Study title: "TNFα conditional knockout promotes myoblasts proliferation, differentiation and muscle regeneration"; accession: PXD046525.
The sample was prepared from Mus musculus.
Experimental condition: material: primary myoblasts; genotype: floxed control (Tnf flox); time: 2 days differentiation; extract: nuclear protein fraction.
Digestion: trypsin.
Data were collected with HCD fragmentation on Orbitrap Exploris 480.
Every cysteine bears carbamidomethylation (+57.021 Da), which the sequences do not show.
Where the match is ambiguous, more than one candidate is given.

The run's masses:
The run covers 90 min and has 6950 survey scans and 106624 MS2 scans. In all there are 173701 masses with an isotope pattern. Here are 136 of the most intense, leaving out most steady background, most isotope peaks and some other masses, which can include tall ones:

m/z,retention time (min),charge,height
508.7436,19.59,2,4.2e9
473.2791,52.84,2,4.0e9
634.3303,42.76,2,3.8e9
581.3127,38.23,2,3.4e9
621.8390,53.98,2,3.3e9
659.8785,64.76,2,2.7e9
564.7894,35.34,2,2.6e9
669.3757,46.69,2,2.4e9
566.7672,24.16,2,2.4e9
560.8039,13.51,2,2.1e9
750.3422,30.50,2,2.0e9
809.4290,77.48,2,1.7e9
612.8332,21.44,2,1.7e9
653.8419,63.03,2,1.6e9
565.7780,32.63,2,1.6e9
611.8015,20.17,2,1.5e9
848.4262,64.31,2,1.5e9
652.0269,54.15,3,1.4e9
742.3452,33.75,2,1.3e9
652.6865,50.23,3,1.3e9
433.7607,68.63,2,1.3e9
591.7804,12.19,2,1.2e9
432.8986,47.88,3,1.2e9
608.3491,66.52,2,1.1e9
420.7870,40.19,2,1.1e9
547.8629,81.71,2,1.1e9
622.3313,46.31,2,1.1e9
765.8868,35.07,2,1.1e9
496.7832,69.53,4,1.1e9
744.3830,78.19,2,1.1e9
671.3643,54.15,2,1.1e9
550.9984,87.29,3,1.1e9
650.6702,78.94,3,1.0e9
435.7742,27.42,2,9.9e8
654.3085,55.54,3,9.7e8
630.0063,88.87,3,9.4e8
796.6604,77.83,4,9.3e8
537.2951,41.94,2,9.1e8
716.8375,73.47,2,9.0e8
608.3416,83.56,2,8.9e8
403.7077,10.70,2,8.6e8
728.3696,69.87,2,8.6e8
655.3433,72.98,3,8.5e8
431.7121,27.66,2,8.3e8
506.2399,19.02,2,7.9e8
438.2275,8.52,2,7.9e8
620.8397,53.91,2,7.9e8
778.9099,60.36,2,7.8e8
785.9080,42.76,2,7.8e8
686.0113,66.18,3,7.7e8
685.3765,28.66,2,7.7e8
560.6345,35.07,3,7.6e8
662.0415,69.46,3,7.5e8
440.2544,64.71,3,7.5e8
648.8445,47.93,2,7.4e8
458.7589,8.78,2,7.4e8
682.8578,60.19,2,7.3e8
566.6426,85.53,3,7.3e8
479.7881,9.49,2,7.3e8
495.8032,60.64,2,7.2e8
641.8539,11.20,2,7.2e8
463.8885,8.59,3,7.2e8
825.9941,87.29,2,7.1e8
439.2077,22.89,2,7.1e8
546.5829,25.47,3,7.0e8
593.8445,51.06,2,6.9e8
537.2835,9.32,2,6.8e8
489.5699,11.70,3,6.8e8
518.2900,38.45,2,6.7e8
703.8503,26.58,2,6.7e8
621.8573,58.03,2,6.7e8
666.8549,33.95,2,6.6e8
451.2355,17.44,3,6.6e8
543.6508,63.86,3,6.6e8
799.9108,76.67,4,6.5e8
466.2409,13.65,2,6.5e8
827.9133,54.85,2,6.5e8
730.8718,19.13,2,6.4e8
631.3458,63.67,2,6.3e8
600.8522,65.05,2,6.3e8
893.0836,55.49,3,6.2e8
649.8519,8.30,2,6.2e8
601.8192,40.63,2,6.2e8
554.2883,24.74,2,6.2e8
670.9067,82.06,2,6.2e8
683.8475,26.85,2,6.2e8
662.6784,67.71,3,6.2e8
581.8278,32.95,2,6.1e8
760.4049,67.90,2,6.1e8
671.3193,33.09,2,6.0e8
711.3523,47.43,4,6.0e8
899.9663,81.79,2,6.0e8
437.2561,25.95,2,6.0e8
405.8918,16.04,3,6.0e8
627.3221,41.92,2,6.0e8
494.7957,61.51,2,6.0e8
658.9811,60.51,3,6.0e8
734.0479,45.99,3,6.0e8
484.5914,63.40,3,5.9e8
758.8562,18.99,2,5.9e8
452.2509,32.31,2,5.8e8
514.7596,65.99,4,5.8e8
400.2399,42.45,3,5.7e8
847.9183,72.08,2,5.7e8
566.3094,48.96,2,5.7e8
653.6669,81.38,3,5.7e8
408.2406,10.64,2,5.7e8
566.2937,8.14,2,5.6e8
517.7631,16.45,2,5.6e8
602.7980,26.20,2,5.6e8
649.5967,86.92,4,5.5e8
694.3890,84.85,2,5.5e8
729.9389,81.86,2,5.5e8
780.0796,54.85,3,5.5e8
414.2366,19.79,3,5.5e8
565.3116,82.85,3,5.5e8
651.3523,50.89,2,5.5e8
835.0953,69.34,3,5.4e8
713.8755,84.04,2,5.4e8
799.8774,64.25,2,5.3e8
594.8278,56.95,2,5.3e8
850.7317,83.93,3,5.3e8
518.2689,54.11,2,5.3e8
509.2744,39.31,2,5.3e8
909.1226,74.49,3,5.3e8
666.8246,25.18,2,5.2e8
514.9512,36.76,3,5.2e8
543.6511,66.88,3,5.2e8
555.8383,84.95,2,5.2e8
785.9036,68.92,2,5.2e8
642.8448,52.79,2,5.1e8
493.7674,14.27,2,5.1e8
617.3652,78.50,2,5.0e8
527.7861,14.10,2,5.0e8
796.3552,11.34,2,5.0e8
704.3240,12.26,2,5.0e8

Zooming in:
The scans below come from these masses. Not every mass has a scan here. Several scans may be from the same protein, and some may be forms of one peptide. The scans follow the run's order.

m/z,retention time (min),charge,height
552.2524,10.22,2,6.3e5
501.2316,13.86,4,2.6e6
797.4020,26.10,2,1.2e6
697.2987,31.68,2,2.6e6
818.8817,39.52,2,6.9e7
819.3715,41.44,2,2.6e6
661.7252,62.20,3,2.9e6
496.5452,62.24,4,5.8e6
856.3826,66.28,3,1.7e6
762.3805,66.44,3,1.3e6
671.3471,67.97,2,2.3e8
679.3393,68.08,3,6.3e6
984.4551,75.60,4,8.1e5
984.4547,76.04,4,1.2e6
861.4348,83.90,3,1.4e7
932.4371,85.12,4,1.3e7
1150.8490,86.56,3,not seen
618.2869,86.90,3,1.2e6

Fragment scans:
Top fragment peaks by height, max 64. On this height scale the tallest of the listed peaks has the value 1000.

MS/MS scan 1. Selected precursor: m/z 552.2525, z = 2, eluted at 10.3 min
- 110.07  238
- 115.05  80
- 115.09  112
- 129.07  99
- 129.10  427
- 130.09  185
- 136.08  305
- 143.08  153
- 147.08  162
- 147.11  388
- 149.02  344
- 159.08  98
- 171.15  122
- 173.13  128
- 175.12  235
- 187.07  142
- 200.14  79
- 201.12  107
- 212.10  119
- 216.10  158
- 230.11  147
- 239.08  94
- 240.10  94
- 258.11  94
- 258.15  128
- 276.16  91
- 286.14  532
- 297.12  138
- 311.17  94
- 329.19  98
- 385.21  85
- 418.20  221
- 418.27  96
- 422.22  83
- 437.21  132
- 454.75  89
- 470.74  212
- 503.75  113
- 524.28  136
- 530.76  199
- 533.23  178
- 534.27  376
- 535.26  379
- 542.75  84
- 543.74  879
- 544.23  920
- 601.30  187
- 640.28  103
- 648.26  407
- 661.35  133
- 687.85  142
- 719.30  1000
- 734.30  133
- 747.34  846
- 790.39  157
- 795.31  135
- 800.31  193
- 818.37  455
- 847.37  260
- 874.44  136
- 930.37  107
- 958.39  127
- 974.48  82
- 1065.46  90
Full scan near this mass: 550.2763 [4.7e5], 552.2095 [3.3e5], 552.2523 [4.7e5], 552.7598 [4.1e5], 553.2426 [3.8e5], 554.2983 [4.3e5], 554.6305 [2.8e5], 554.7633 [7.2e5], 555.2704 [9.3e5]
Interpretation: ADVVAN[Deamidated]DAGDR
Reliability: 99%
Source protein: Heat shock 70 kDa protein 14 (Hspa14, Q99M31)
Assigned peaks: y1 175.12; y4 418.20; y5 533.23; y6 648.26; y7 719.30; y8 818.37; b2 187.07; b3 286.14; b4 385.21; a2 159.08; a3 258.15; parent-NH3^2 543.74

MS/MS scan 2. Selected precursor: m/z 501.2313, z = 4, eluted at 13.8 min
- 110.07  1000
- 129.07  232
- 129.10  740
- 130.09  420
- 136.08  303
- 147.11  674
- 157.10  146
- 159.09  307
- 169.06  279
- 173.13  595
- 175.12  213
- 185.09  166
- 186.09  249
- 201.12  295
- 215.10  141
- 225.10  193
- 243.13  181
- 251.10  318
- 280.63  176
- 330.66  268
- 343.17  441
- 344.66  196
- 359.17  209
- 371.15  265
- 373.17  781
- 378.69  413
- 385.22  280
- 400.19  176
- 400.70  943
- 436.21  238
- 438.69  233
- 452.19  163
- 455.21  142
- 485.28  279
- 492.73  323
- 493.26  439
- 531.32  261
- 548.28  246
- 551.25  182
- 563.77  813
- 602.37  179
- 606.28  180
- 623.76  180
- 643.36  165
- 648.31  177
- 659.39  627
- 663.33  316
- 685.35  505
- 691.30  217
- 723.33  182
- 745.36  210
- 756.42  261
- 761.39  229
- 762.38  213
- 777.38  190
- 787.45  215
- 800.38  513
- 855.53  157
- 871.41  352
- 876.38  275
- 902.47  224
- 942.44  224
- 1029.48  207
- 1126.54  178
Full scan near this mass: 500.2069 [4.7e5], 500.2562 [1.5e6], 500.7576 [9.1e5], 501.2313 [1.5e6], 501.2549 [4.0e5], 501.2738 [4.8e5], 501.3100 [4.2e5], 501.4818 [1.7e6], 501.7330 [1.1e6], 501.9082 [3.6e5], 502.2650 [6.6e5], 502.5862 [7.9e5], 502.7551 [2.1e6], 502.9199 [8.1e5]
Interpretation: GQHEVHGMPSAN[Deamidated]AHNTWK
Reliability: 99%
Source protein: Stromal cell-derived factor 2-like protein 1 (Sdf2l1, Q9ESP1)
Assigned peaks: y1 147.11; y4 548.28; y5 685.35; y5^2 343.17; y6^2 378.69; y7 871.41; y7^2 436.21; y8 942.44; y9 1029.48; y10 1126.54; y10^2 563.77; y16^3 606.28; b2 186.09; b4 452.19; b5 551.25; b6^2 344.66; b7^2 373.17; b8 876.38; b8^2 438.69; b12^2 623.76; y1-H2O 129.10; y1-NH3 130.09; b2-NH3 169.06; int(PS-CO) 157.10; int(PS) 185.09; int(PSAN[Deamidated]) 371.15; immonium H 110.07; immonium W 159.09

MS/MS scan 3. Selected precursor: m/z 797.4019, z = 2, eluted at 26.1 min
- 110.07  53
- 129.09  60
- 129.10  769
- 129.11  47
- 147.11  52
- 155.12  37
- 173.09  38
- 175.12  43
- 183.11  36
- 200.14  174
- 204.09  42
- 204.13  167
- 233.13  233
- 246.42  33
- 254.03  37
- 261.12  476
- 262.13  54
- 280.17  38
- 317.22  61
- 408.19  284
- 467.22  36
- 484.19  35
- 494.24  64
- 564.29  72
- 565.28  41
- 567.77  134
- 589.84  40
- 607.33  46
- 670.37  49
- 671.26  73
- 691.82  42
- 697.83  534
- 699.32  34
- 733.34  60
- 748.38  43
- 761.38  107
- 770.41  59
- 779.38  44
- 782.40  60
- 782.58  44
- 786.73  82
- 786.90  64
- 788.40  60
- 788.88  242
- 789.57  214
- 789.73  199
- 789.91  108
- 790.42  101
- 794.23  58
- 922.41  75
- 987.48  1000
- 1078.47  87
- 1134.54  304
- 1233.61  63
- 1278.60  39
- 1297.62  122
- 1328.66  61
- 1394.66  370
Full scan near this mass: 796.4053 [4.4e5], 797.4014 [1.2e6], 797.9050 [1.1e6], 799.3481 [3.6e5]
Interpretation: AKPYFPESQNDIGK
Reliability: 99%
Source protein: Ankyrin-3 (Ank3, G5E8K5)
Assigned peaks: y1 147.11; y2 204.13; y3 317.22; y7 761.38; y9 987.48; y9^2 494.24; y10 1134.54; y10^2 567.77; y11 1297.62; y12 1394.66; y12^2 697.83; b2 200.14; b5 607.33; y1-H2O 129.10; b2-NH3 183.11; b3-NH3 280.17; parent-H2O^2 788.40; parent-NH3^2 788.88; int(PY-CO) 233.13; int(PY) 261.12; int(PYF) 408.19; int(PESQND) 671.26

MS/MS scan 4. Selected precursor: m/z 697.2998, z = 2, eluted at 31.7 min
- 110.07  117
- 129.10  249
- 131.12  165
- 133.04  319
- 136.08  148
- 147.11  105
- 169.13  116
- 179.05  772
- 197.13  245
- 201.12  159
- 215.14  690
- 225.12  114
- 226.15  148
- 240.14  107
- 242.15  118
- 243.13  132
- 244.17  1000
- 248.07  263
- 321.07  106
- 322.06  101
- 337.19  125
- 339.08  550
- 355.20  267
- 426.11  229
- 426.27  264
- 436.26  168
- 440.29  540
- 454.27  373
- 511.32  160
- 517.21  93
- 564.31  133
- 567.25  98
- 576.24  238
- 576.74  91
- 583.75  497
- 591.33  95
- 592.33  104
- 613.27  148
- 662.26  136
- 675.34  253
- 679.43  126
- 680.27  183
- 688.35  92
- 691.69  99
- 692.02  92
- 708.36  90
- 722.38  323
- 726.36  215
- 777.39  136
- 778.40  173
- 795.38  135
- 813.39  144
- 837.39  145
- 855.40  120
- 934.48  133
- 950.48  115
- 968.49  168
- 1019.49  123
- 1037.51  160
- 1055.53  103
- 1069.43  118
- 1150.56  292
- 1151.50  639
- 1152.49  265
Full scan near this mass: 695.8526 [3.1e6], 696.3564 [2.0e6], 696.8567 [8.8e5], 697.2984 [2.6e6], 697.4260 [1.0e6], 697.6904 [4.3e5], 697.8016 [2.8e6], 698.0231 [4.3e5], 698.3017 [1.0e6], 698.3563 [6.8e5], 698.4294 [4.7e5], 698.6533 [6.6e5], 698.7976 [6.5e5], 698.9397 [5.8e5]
Interpretation: ELPGHTGYLSCC
Reliability: 90%
Source protein: Guanine nucleotide-binding protein G(I)/G(S)/G(T) subunit beta-2 (Gnb2, P62880) (or a close relative)
Assigned peaks: y1 179.05; y2 339.08; y3 426.11; y10^2 576.24; b2 243.13; b8 855.40; b9 968.49; b10 1055.53; y2-H2O 321.07; b2-H2O 225.12; b8-H2O 837.39; b9-H2O 950.48; b10-H2O 1037.51; a2 215.14; int(PGHTGY) 613.27; immonium H 110.07; immonium C(cam) 133.04; immonium Y 136.08

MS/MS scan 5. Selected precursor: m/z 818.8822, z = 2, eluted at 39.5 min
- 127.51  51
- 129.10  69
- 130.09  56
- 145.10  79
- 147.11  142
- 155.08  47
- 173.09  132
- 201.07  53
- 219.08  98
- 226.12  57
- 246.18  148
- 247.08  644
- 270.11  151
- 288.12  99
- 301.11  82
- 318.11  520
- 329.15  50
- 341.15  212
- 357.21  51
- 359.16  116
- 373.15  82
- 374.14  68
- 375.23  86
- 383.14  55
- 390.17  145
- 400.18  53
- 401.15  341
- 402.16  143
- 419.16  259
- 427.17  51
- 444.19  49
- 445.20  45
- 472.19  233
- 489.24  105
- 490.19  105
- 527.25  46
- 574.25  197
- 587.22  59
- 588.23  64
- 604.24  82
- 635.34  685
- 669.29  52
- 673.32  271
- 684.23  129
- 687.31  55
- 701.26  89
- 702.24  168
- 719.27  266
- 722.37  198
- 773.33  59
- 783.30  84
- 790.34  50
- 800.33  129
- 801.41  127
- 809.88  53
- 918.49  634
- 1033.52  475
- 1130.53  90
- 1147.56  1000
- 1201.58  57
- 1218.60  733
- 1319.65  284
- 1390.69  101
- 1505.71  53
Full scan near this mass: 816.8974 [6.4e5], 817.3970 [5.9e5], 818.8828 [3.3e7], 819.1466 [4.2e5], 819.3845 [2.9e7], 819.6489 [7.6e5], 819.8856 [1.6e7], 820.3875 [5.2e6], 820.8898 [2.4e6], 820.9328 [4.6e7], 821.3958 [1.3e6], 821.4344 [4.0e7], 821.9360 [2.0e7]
Interpretation: MDATANDVPSPYEVK
Reliability: 99%
Source protein: Protein disulfide-isomerase A3 (Pdia3, P27773)
Assigned peaks: y1 147.11; y2 246.18; y3 375.23; y5 635.34; y6 722.37; y8 918.49; y9 1033.52; y10 1147.56; y11 1218.60; y12 1319.65; y13 1390.69; y14 1505.71; b2 247.08; b3 318.11; b4 419.16; b5 490.19; b6 604.24; b7 719.27; y1-H2O 129.10; y1-NH3 130.09; y3-H2O 357.21; y7-H2O 801.41; y10-NH3 1130.53; y11-NH3 1201.58; b4-H2O 401.15; b5-H2O 472.19; b6-NH3 587.22; b7-H2O 701.26; b7-NH3 702.24; b8-H2O 800.33; a2 219.08; parent-H2O^2 809.88; int(AT-CO) 145.10; int(AT-H2O) 155.08; int(AT) 173.09; int(DAT-H2O) 270.11; int(DAT) 288.12; int(AND) 301.11; int(NDV) 329.15; int(DATA) 359.16; int(PYE) 390.17; int(ANDV) 400.18; int(TAND) 402.16; int(PYEV) 489.24; int(PSPYE) 574.25; int(PSPYEV) 673.32

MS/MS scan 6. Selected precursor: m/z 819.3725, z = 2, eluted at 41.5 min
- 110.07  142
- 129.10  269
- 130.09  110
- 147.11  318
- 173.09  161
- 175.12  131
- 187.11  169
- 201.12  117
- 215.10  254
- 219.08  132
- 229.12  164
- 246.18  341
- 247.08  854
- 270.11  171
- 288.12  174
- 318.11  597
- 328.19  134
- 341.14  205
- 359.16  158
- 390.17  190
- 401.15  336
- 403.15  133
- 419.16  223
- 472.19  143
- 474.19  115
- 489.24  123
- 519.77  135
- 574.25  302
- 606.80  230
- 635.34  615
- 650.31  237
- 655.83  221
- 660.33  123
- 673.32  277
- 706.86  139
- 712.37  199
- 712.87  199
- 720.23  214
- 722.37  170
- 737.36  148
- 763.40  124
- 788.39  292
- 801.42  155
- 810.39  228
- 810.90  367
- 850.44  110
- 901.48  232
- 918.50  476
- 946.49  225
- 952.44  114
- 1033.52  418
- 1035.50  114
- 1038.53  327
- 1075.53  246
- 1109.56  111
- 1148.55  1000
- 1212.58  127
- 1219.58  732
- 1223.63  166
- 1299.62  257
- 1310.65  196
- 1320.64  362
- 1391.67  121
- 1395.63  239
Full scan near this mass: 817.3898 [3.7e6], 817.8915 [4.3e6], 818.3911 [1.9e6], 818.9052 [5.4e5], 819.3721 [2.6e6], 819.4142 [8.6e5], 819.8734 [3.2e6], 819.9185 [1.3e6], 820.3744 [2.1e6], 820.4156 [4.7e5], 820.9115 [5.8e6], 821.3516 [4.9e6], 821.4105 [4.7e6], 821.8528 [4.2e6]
Compared with scan 5, this peptide measures about 0.98 Da heavier. Shared peaks include scan 5's b3, b4, y1, y2, y5, y6, y8 and y9. Moved by the same mass: that scan's y10 to 1148.55, y11 to 1219.58, y12 to 1320.64, y13 to 1391.67.
Interpretation: MDATAN[Deamidated]DVPSPYEVK
Reliability: 99%
Source protein: Protein disulfide-isomerase A3 (Pdia3, P27773)
Assigned peaks: y1 147.11; y2 246.18; y5 635.34; y6 722.37; y8 918.50; y9 1033.52; y10 1148.55; y11 1219.58; y12 1320.64; y13 1391.67; b2 247.08; b3 318.11; b4 419.16; y1-H2O 129.10; y1-NH3 130.09; y7-H2O 801.42; b4-H2O 401.15; b5-H2O 472.19; a2 219.08; int(AT) 173.09; int(DV-CO) 187.11; int(EV-CO) 201.12; int(DV) 215.10; int(EV) 229.12; int(DAT) 288.12; int(DATA) 359.16; int(PYE) 390.17; int(TAN[Deamidated]D) 403.15; int(PYEV) 489.24; int(PSPYE) 574.25; int(PSPYEV) 673.32

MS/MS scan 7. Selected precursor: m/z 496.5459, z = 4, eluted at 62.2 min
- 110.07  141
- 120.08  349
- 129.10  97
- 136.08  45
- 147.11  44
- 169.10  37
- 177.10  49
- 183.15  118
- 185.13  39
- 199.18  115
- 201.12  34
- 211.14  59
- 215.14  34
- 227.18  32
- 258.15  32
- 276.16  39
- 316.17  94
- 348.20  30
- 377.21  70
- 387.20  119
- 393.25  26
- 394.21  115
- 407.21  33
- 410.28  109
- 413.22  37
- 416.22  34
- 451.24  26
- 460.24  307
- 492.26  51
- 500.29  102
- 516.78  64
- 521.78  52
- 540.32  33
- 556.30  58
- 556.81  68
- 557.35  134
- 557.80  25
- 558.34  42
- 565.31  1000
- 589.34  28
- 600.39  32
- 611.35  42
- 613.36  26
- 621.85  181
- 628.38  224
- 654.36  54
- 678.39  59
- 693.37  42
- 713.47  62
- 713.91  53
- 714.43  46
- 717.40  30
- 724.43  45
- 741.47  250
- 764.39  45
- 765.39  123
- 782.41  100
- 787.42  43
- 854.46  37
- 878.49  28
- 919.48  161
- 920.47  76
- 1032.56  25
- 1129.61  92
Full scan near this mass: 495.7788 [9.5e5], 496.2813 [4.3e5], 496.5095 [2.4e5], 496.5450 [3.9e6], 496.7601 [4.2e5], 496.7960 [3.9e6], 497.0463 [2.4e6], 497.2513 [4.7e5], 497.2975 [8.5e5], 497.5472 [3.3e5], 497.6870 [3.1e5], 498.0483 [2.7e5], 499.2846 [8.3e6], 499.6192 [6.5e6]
Interpretation: KLPAFALIPIHQLQHEK
Reliability: 99%
Source protein: E3 ubiquitin-protein ligase ZNF598 (Znf598, Q80YR4)
Assigned peaks: y1 147.11; y2 276.16; y3 413.22; y5 654.36; y6 782.41; y7 919.48; y7^2 460.24; y8 1032.56; y8^2 516.78; y9 1129.61; y9^2 565.31; y9^3 377.21; y10^2 621.85; y11^2 678.39; y12^2 713.91; b4 410.28; b5 557.35; b6 628.38; b7 741.47; y1-H2O 129.10; y2-H2O 258.15; y6-NH3 765.39; y7-H2O^2 451.24; y9-H2O^2 556.30; b4-NH3 393.25; b5-NH3 540.32; b6-NH3 611.35; b7-NH3 724.43; a6 600.39; a7 713.47; int(PA) 169.10; int(LP-CO) 183.15; int(AL) 185.13; int(LI-CO) 199.18; int(LP) 211.14; int(LI) 227.18; int(PAF) 316.17; int(PIH) 348.20; int(PAFA) 387.20; int(PAFAL) 500.29; int(PIHQL) 589.34; immonium H 110.07; immonium F 120.08; y9-H2O^2 M+1 556.81

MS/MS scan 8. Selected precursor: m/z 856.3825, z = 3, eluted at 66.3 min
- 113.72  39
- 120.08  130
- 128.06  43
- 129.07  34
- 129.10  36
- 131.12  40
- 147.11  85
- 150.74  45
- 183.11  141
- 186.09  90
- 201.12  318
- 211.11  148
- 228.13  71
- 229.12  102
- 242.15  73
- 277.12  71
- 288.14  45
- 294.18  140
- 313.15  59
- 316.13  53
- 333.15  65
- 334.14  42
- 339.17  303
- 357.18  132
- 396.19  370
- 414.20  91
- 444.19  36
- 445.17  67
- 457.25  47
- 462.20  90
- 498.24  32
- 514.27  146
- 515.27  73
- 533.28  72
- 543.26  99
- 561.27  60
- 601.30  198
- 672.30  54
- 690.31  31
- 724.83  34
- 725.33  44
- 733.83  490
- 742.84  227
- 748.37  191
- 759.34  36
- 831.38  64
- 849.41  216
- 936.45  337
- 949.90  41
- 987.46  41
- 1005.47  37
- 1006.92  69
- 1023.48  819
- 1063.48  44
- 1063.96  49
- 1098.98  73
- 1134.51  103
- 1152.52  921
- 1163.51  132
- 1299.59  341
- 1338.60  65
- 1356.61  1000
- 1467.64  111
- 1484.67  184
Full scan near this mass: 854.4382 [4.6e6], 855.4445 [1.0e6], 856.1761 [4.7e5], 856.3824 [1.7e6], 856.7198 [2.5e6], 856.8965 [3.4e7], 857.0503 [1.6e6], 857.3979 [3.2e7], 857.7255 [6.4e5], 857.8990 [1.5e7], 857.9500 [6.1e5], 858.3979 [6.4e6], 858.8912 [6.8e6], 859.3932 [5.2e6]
Interpretation: LQEALDAEMLEDEAGVGGAGPGGACK with a sodium ion in place of a proton (+21.982 Da); the site is not settled
Reliability: 35%
Source protein: Heterogeneous nuclear ribonucleoprotein U-like protein 2 (Hnrnpul2, Q00PI9), if the peptide is right
Assigned peaks: y1 147.11; y10 831.38; y12 987.46; y21^2 1006.92; y22^2 1063.48; y23^2 1098.98; y24^2 1163.51; b2 242.15; y1-H2O 129.10

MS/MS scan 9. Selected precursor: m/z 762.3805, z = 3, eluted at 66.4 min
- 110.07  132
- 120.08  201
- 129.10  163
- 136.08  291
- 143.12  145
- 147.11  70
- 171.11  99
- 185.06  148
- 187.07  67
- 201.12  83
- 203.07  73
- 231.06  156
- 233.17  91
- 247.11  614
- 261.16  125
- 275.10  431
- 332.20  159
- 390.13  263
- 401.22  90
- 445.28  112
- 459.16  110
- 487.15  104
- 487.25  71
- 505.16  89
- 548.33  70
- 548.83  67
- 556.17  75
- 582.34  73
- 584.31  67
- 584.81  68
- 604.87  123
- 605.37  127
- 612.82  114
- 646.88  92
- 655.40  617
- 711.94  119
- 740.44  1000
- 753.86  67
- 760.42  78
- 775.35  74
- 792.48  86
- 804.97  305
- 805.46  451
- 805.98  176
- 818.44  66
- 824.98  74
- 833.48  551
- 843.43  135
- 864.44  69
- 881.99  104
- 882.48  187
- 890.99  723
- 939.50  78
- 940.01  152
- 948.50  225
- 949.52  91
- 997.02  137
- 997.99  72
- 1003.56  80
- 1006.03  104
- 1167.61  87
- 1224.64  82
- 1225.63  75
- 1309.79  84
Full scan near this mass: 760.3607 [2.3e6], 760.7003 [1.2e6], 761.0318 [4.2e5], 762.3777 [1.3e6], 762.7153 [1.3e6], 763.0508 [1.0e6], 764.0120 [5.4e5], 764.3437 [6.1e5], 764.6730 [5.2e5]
Interpretation: EYDDN[Ammonia-loss]GEGITIFRPLHLANK
Reliability: 75%
Source protein: Protein disulfide-isomerase A3 (Pdia3, P27773), if the peptide is right
Assigned peaks: y1 147.11; y2 261.16; y3 332.20; y4 445.28; y5 582.34; y7 792.48; y9^2 548.33; y10^2 604.87; y11 1309.79; y11^2 655.40; y12^2 711.94; y13^2 740.44; y14^2 804.97; y15^2 833.48; y16^2 881.99; y17^2 939.50; y18^2 997.02; y1-H2O 129.10; y11-NH3^2 646.88; y15-NH3^2 824.98; b2-H2O 275.10; b3-H2O 390.13; b4-H2O 505.16; int(GI-CO) 143.12; int(GI) 171.11; int(GE) 187.07; int(DD-CO) 203.07; int(DD) 231.06; immonium H 110.07; immonium F 120.08; immonium Y 136.08; y10^2 M+1 605.37; y14^2 M+1 805.46; y17^2 M+1 940.01

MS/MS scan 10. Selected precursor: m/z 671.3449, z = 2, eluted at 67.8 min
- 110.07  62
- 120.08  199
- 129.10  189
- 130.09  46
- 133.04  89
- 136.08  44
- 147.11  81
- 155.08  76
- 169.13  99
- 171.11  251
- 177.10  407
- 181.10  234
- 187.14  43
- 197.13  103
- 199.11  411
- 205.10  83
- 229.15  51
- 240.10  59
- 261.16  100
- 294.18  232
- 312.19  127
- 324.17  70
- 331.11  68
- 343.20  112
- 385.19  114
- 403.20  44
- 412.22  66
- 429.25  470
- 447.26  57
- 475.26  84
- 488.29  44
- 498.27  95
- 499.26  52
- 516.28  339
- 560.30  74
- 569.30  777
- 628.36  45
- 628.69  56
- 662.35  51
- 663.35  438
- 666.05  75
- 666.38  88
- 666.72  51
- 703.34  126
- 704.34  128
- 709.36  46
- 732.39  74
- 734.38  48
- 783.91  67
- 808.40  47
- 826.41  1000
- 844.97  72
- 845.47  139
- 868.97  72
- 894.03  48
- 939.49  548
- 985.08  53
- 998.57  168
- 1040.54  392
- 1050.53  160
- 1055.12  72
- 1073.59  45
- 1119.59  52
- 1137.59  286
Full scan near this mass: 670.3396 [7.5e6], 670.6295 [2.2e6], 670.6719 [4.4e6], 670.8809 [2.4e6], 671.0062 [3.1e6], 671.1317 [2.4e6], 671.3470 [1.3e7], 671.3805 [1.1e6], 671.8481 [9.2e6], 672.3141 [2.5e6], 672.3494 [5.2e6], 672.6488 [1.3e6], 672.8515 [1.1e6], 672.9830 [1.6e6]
Interpretation: GFPTIYFSPANK
Reliability: 99%
Source protein: Protein disulfide-isomerase A3 (Pdia3, P27773)
Assigned peaks: y1 147.11; y2 261.16; y4 429.25; y6 663.35; y8 939.49; y9 1040.54; y10 1137.59; y10^2 569.30; b2 205.10; b4 403.20; b5 516.28; b7 826.41; y1-H2O 129.10; y1-NH3 130.09; y4-NH3 412.22; y10-H2O 1119.59; y10-H2O^2 560.30; b4-H2O 385.19; b5-H2O 498.27; b7-H2O 808.40; a2 177.10; a5 488.29; int(PT-CO) 171.11; int(PT-H2O) 181.10; int(PT) 199.11; int(PTI-H2O) 294.18; int(PTI) 312.19; int(PTIY) 475.26; int(PTIYFS) 709.36; immonium F 120.08; immonium Y 136.08

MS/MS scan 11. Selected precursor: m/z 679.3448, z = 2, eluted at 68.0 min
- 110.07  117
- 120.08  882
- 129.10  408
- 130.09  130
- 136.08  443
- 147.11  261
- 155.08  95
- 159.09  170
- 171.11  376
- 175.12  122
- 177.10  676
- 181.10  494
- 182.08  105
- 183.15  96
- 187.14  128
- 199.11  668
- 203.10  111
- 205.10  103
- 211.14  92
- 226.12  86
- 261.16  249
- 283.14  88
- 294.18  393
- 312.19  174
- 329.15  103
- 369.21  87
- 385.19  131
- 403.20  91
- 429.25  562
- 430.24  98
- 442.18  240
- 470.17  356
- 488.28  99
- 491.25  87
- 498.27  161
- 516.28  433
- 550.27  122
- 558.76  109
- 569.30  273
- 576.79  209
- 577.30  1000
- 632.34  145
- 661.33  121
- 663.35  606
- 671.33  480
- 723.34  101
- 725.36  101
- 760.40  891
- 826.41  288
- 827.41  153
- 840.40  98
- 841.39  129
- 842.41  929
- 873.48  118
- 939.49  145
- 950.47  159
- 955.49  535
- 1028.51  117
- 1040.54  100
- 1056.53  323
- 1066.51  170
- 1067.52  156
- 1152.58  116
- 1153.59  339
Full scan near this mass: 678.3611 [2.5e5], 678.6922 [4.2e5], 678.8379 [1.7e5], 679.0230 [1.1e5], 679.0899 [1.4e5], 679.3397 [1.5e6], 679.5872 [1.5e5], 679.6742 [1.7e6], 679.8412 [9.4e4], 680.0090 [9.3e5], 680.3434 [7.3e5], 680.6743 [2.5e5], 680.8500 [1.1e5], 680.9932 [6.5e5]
Interpretation: unknown

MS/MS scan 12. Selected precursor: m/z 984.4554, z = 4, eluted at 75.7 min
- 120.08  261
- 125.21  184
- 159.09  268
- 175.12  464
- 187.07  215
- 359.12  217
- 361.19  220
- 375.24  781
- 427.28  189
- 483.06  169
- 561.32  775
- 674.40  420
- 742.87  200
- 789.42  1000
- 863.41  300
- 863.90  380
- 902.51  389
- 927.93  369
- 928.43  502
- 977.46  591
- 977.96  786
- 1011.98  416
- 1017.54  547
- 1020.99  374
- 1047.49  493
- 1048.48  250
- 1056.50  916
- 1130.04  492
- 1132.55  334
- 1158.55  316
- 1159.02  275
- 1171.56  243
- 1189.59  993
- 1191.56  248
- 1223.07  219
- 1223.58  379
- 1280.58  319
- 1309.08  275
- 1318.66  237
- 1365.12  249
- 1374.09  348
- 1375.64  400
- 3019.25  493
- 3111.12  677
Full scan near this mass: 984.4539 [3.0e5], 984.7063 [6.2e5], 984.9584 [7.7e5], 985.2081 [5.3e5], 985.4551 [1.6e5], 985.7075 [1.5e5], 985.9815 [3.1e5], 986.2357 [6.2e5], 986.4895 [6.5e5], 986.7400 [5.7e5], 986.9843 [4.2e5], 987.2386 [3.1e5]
Interpretation: NLHTHHFPSPLSN[Deamidated]NQEVSAFGEDGEGDDLDLWTVR
Reliability: 45%
Not ruled out: NLHTHHFPSPLSNN[Deamidated]QEVSAFGEDGEGDDLDLWTVR - 35%
Positional isomers that this scan does not fully resolve.
Source protein: Stromal cell-derived factor 2-like protein 1 (Sdf2l1, Q9ESP1)
Assigned peaks (first sequence): y1 175.12; y3 375.24; y4 561.32; y5 674.40; y6 789.42; y7 902.51; y8 1017.54; y9 1132.55; y10 1189.59; y12 1375.64; b15^2 863.41; b16^2 927.93; b17^2 977.46; b18^2 1020.99; b19^2 1056.50; b20^2 1130.04; b21^2 1158.55; b22^2 1223.07; b23^2 1280.58; b24^2 1309.08; y10-H2O 1171.56; b18-H2O^2 1011.98; b19-H2O^2 1047.49; b25-NH3^2 1365.12; int(GE) 187.07; immonium F 120.08; immonium W 159.09; b16^2 M+1 928.43; b17^2 M+1 977.96; b22^2 M+1 1223.58

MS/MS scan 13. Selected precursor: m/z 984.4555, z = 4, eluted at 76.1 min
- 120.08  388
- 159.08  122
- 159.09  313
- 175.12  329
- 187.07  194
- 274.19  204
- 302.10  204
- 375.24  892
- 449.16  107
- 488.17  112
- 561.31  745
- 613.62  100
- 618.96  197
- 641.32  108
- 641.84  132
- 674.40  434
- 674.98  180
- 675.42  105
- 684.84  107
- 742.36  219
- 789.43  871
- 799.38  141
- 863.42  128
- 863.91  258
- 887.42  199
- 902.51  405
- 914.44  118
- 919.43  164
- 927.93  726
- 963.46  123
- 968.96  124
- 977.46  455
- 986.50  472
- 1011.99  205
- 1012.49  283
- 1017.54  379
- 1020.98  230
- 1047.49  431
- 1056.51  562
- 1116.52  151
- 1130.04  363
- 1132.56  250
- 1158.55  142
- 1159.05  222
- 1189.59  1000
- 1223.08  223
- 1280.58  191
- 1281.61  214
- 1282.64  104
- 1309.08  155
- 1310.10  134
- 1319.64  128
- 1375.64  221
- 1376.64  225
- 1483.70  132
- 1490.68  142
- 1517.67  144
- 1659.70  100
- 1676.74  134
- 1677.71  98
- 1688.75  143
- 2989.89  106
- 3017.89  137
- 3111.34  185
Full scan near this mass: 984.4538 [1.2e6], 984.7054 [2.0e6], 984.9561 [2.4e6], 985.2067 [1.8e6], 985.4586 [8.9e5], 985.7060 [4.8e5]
Interpretation: NLHTHHFPSPLSN[Deamidated]NQEVSAFGEDGEGDDLDLWTVR
Reliability: 90%
Source protein: Stromal cell-derived factor 2-like protein 1 (Sdf2l1, Q9ESP1)
Assigned peaks: y1 175.12; y2 274.19; y3 375.24; y4 561.31; y5 674.40; y6 789.43; y7 902.51; y8 1017.54; y9 1132.56; y10 1189.59; y12 1375.64; y13 1490.68; y15 1676.74; b7 887.42; b11^2 641.32; b12^2 684.84; b13 1483.70; b13^2 742.36; b14^2 799.38; b15^2 863.42; b16^2 927.93; b16^3 618.96; b17^2 977.46; b18^2 1020.98; b19^2 1056.51; b20^2 1130.04; b21^2 1158.55; b22^2 1223.08; b23^2 1280.58; b24^2 1309.08; y15-NH3 1659.70; b16-NH3^2 919.43; b17-NH3^2 968.96; b18-H2O^2 1011.99; b18-NH3^2 1012.49; b19-H2O^2 1047.49; int(SA) 159.08; int(GE) 187.07; int(GED) 302.10; int(FGED) 449.16; immonium F 120.08; immonium W 159.09; b21^2 M+1 1159.05; y12 M+1 1376.64

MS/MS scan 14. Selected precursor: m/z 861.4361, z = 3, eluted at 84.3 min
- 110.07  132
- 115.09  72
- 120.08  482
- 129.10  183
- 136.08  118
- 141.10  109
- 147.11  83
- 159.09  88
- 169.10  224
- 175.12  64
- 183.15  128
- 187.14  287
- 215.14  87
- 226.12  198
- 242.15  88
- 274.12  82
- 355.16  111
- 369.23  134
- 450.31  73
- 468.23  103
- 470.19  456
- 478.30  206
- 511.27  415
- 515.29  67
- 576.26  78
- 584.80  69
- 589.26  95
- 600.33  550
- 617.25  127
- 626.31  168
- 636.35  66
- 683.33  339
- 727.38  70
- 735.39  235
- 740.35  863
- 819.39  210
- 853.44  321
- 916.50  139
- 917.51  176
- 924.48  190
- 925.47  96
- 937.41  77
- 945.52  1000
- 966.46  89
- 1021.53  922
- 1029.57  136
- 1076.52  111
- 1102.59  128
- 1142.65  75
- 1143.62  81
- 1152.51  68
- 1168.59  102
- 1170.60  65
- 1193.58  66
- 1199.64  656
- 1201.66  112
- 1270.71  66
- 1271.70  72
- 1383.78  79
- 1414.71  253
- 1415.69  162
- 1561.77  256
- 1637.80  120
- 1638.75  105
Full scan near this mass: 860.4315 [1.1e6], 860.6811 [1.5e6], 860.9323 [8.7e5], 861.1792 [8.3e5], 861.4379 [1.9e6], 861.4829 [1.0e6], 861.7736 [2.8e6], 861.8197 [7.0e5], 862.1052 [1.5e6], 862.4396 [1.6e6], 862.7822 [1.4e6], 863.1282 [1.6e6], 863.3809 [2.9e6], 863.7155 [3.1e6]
Interpretation: PLGPLPCPIPQEDFPALGGPCPPR
Reliability: 99%
Source protein: E3 ubiquitin-protein ligase ZNF598 (Znf598, Q80YR4)
Assigned peaks: y1 175.12; y3 369.23; y5 626.31; y6 683.33; y7 740.35; y8 853.44; y9 924.48; y10 1021.53; y10^2 511.27; y11 1168.59; y11^2 584.80; y15^2 819.39; b5 478.30; b7 735.39; b9 945.52; b13 1414.71; b14 1561.77; a2 183.15; a5 450.31; int(PA-CO) 141.10; int(PA) 169.10; int(PQ) 226.12; int(ALG) 242.15; int(PQE) 355.16; int(PLPC) 468.23; int(PQED) 470.19; immonium F 120.08

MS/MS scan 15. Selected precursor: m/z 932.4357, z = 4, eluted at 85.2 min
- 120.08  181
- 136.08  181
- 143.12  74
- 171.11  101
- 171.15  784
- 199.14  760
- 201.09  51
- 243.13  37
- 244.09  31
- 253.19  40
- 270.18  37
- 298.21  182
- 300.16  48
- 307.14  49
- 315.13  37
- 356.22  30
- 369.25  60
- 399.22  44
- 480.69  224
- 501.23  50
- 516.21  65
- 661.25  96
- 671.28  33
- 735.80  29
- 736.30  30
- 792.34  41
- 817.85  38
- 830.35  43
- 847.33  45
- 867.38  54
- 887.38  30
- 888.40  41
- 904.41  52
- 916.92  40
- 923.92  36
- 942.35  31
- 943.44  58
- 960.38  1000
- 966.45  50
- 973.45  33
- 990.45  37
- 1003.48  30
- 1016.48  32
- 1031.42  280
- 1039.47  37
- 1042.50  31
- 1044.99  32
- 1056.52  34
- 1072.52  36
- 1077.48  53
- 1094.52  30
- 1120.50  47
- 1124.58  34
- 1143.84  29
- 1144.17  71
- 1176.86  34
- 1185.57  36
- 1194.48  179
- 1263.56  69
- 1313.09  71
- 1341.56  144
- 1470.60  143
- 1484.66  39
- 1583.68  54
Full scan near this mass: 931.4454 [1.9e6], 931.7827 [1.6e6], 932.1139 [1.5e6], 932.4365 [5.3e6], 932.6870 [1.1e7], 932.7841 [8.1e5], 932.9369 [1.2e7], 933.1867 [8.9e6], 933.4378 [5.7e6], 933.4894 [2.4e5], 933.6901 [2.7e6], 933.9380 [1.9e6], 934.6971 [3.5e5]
Interpretation: VVVAENFDDIVNEEDKDVLIEFYAP[Oxidation]WCGHCK
Reliability: 85%
Source protein: Protein disulfide-isomerase A3 (Pdia3, P27773)
Assigned peaks: y2 307.14; y4 501.23; y5 661.25; y6 847.33; y7 960.38; y7^2 480.69; y8 1031.42; y8^2 516.21; y9 1194.48; y10 1341.56; y10^2 671.28; y11 1470.60; y11^2 735.80; y12 1583.68; y12^2 792.34; y20^2 1263.56; y21^2 1313.09; y24^2 1484.66; y28^3 1143.84; y29^3 1176.86; b2 199.14; b3 298.21; b4 369.25; b17^2 966.45; b19^2 1072.52; a2 171.15; int(VA-CO) 143.12; int(VA) 171.11; int(AE) 201.09; int(IE) 243.13; int(EN) 244.09; int(VVA) 270.18; int(AEN) 315.13; int(LIE) 356.22; int(VVAE) 399.22; immonium F 120.08; immonium Y 136.08; y11^2 M+1 736.30; y28^3 M+1 1144.17

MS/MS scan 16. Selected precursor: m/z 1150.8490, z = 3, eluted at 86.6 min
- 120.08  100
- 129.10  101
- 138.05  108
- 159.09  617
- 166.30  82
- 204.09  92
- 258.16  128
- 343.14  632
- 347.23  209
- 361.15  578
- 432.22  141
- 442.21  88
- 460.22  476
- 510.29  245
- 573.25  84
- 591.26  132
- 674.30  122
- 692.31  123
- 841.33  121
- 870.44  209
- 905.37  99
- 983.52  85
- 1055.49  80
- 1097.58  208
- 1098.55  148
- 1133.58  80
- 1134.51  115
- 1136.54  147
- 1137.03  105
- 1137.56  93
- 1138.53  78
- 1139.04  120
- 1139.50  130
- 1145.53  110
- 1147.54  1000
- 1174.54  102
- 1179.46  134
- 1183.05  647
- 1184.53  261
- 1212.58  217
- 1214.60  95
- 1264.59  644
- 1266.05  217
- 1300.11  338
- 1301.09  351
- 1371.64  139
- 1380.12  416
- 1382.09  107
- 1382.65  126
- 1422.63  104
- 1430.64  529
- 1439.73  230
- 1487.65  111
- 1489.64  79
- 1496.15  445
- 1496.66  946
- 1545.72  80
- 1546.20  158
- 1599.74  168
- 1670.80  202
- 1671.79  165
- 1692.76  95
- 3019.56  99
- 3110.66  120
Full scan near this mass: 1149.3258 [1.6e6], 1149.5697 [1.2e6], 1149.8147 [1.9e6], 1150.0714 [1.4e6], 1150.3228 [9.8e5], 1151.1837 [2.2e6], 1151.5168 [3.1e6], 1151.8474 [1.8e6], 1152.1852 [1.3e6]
Interpretation: no confident match

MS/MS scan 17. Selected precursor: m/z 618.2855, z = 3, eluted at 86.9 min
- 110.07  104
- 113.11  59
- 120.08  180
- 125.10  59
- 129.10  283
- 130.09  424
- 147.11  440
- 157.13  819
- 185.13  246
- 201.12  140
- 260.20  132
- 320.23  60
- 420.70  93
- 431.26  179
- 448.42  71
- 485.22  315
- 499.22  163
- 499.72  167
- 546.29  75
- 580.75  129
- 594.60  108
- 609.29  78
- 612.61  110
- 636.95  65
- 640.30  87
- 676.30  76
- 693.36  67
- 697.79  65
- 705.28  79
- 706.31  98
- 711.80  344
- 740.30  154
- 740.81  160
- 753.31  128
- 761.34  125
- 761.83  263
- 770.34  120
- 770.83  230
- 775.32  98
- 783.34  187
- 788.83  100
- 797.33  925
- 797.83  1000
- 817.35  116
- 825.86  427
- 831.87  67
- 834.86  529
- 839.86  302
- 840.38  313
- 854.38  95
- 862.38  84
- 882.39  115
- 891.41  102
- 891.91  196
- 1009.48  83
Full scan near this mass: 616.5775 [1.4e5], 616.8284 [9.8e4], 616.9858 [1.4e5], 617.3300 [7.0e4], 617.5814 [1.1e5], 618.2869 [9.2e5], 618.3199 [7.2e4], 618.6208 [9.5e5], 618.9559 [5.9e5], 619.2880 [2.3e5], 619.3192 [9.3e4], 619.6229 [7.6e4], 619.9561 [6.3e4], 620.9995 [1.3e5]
Interpretation: ALEQFLQEYFDGNLK and a calcium ion in place of two protons (+37.947 Da), position not fixed by the fragments
Reliability: 90%
Source protein: Protein disulfide-isomerase A3 (Pdia3, P27773)
Assigned peaks: y1 147.11; y2 260.20; y4 431.26; y5 546.29; y6 693.36; y11^2 706.31; y12^2 770.34; y13^2 834.86; y14^2 891.41; y14^3 594.60; b2 185.13; y1-H2O 129.10; y1-NH3 130.09; y11-NH3^2 697.79; y12-H2O^2 761.34; y12-NH3^2 761.83; y13-H2O^2 825.86; y14-H2O^2 882.39; a2 157.13; parent-NH3^3 612.61; immonium F 120.08; y14^2 M+1 891.91

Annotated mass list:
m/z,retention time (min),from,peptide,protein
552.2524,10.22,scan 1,ADVVAN[Deamidated]DAGDR,Hspa14
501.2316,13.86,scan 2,GQHEVHGMPSAN[Deamidated]AHNTWK,Sdf2l1
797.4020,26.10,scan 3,AKPYFPESQNDIGK,Ank3
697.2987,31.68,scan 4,ELPGHTGYLSCC,Gnb2 (or a close relative)
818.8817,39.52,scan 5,MDATANDVPSPYEVK,Pdia3
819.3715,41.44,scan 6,MDATAN[Deamidated]DVPSPYEVK,Pdia3
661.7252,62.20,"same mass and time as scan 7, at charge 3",KLPAFALIPIHQLQHEK,Znf598
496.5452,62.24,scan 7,KLPAFALIPIHQLQHEK,Znf598
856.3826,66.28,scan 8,"LQEALDAEMLEDEAGVGGAGPGGACK, carrying a sodium ion in place of a proton (+21.982 Da) at an undetermined site (only a guess)","Hnrnpul2, if the peptide is right"
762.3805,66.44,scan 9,EYDDN[Ammonia-loss]GEGITIFRPLHLANK (uncertain),"Pdia3, if the peptide is right"
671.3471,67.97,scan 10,GFPTIYFSPANK,Pdia3
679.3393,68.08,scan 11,unlabelled,-
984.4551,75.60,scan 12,NLHTHHFPSPLSN[Deamidated]NQEVSAFGEDGEGDDLDLWTVR (site uncertain),Sdf2l1
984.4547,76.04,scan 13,NLHTHHFPSPLSN[Deamidated]NQEVSAFGEDGEGDDLDLWTVR,Sdf2l1
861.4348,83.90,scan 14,PLGPLPCPIPQEDFPALGGPCPPR,Znf598
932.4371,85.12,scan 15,VVVAENFDDIVNEEDKDVLIEFYAP[Oxidation]WCGHCK,Pdia3
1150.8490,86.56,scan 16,unlabelled,-
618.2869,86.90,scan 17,ALEQFLQEYFDGNLK + a calcium ion in place of two protons (+37.947 Da) (site open),Pdia3

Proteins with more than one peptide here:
- Scans 2, 12 and 13: 2 peptides of Stromal cell-derived factor 2-like protein 1 (Sdf2l1, Q9ESP1). These scans cover residues 114-148 and 184-201 of its 221 residues.
- Scans 5, 6, 10, 15 and 17: 4 peptides of Protein disulfide-isomerase A3 (Pdia3, P27773). These scans cover residues 348-362, 380-410 and 434-460 of its 505 residues. Scan 9 may belong here too.
- Scans 7 and 14: 2 peptides of E3 ubiquitin-protein ligase ZNF598 (Znf598, Q80YR4). These scans cover residues 78-94 and 654-677 of its 908 residues.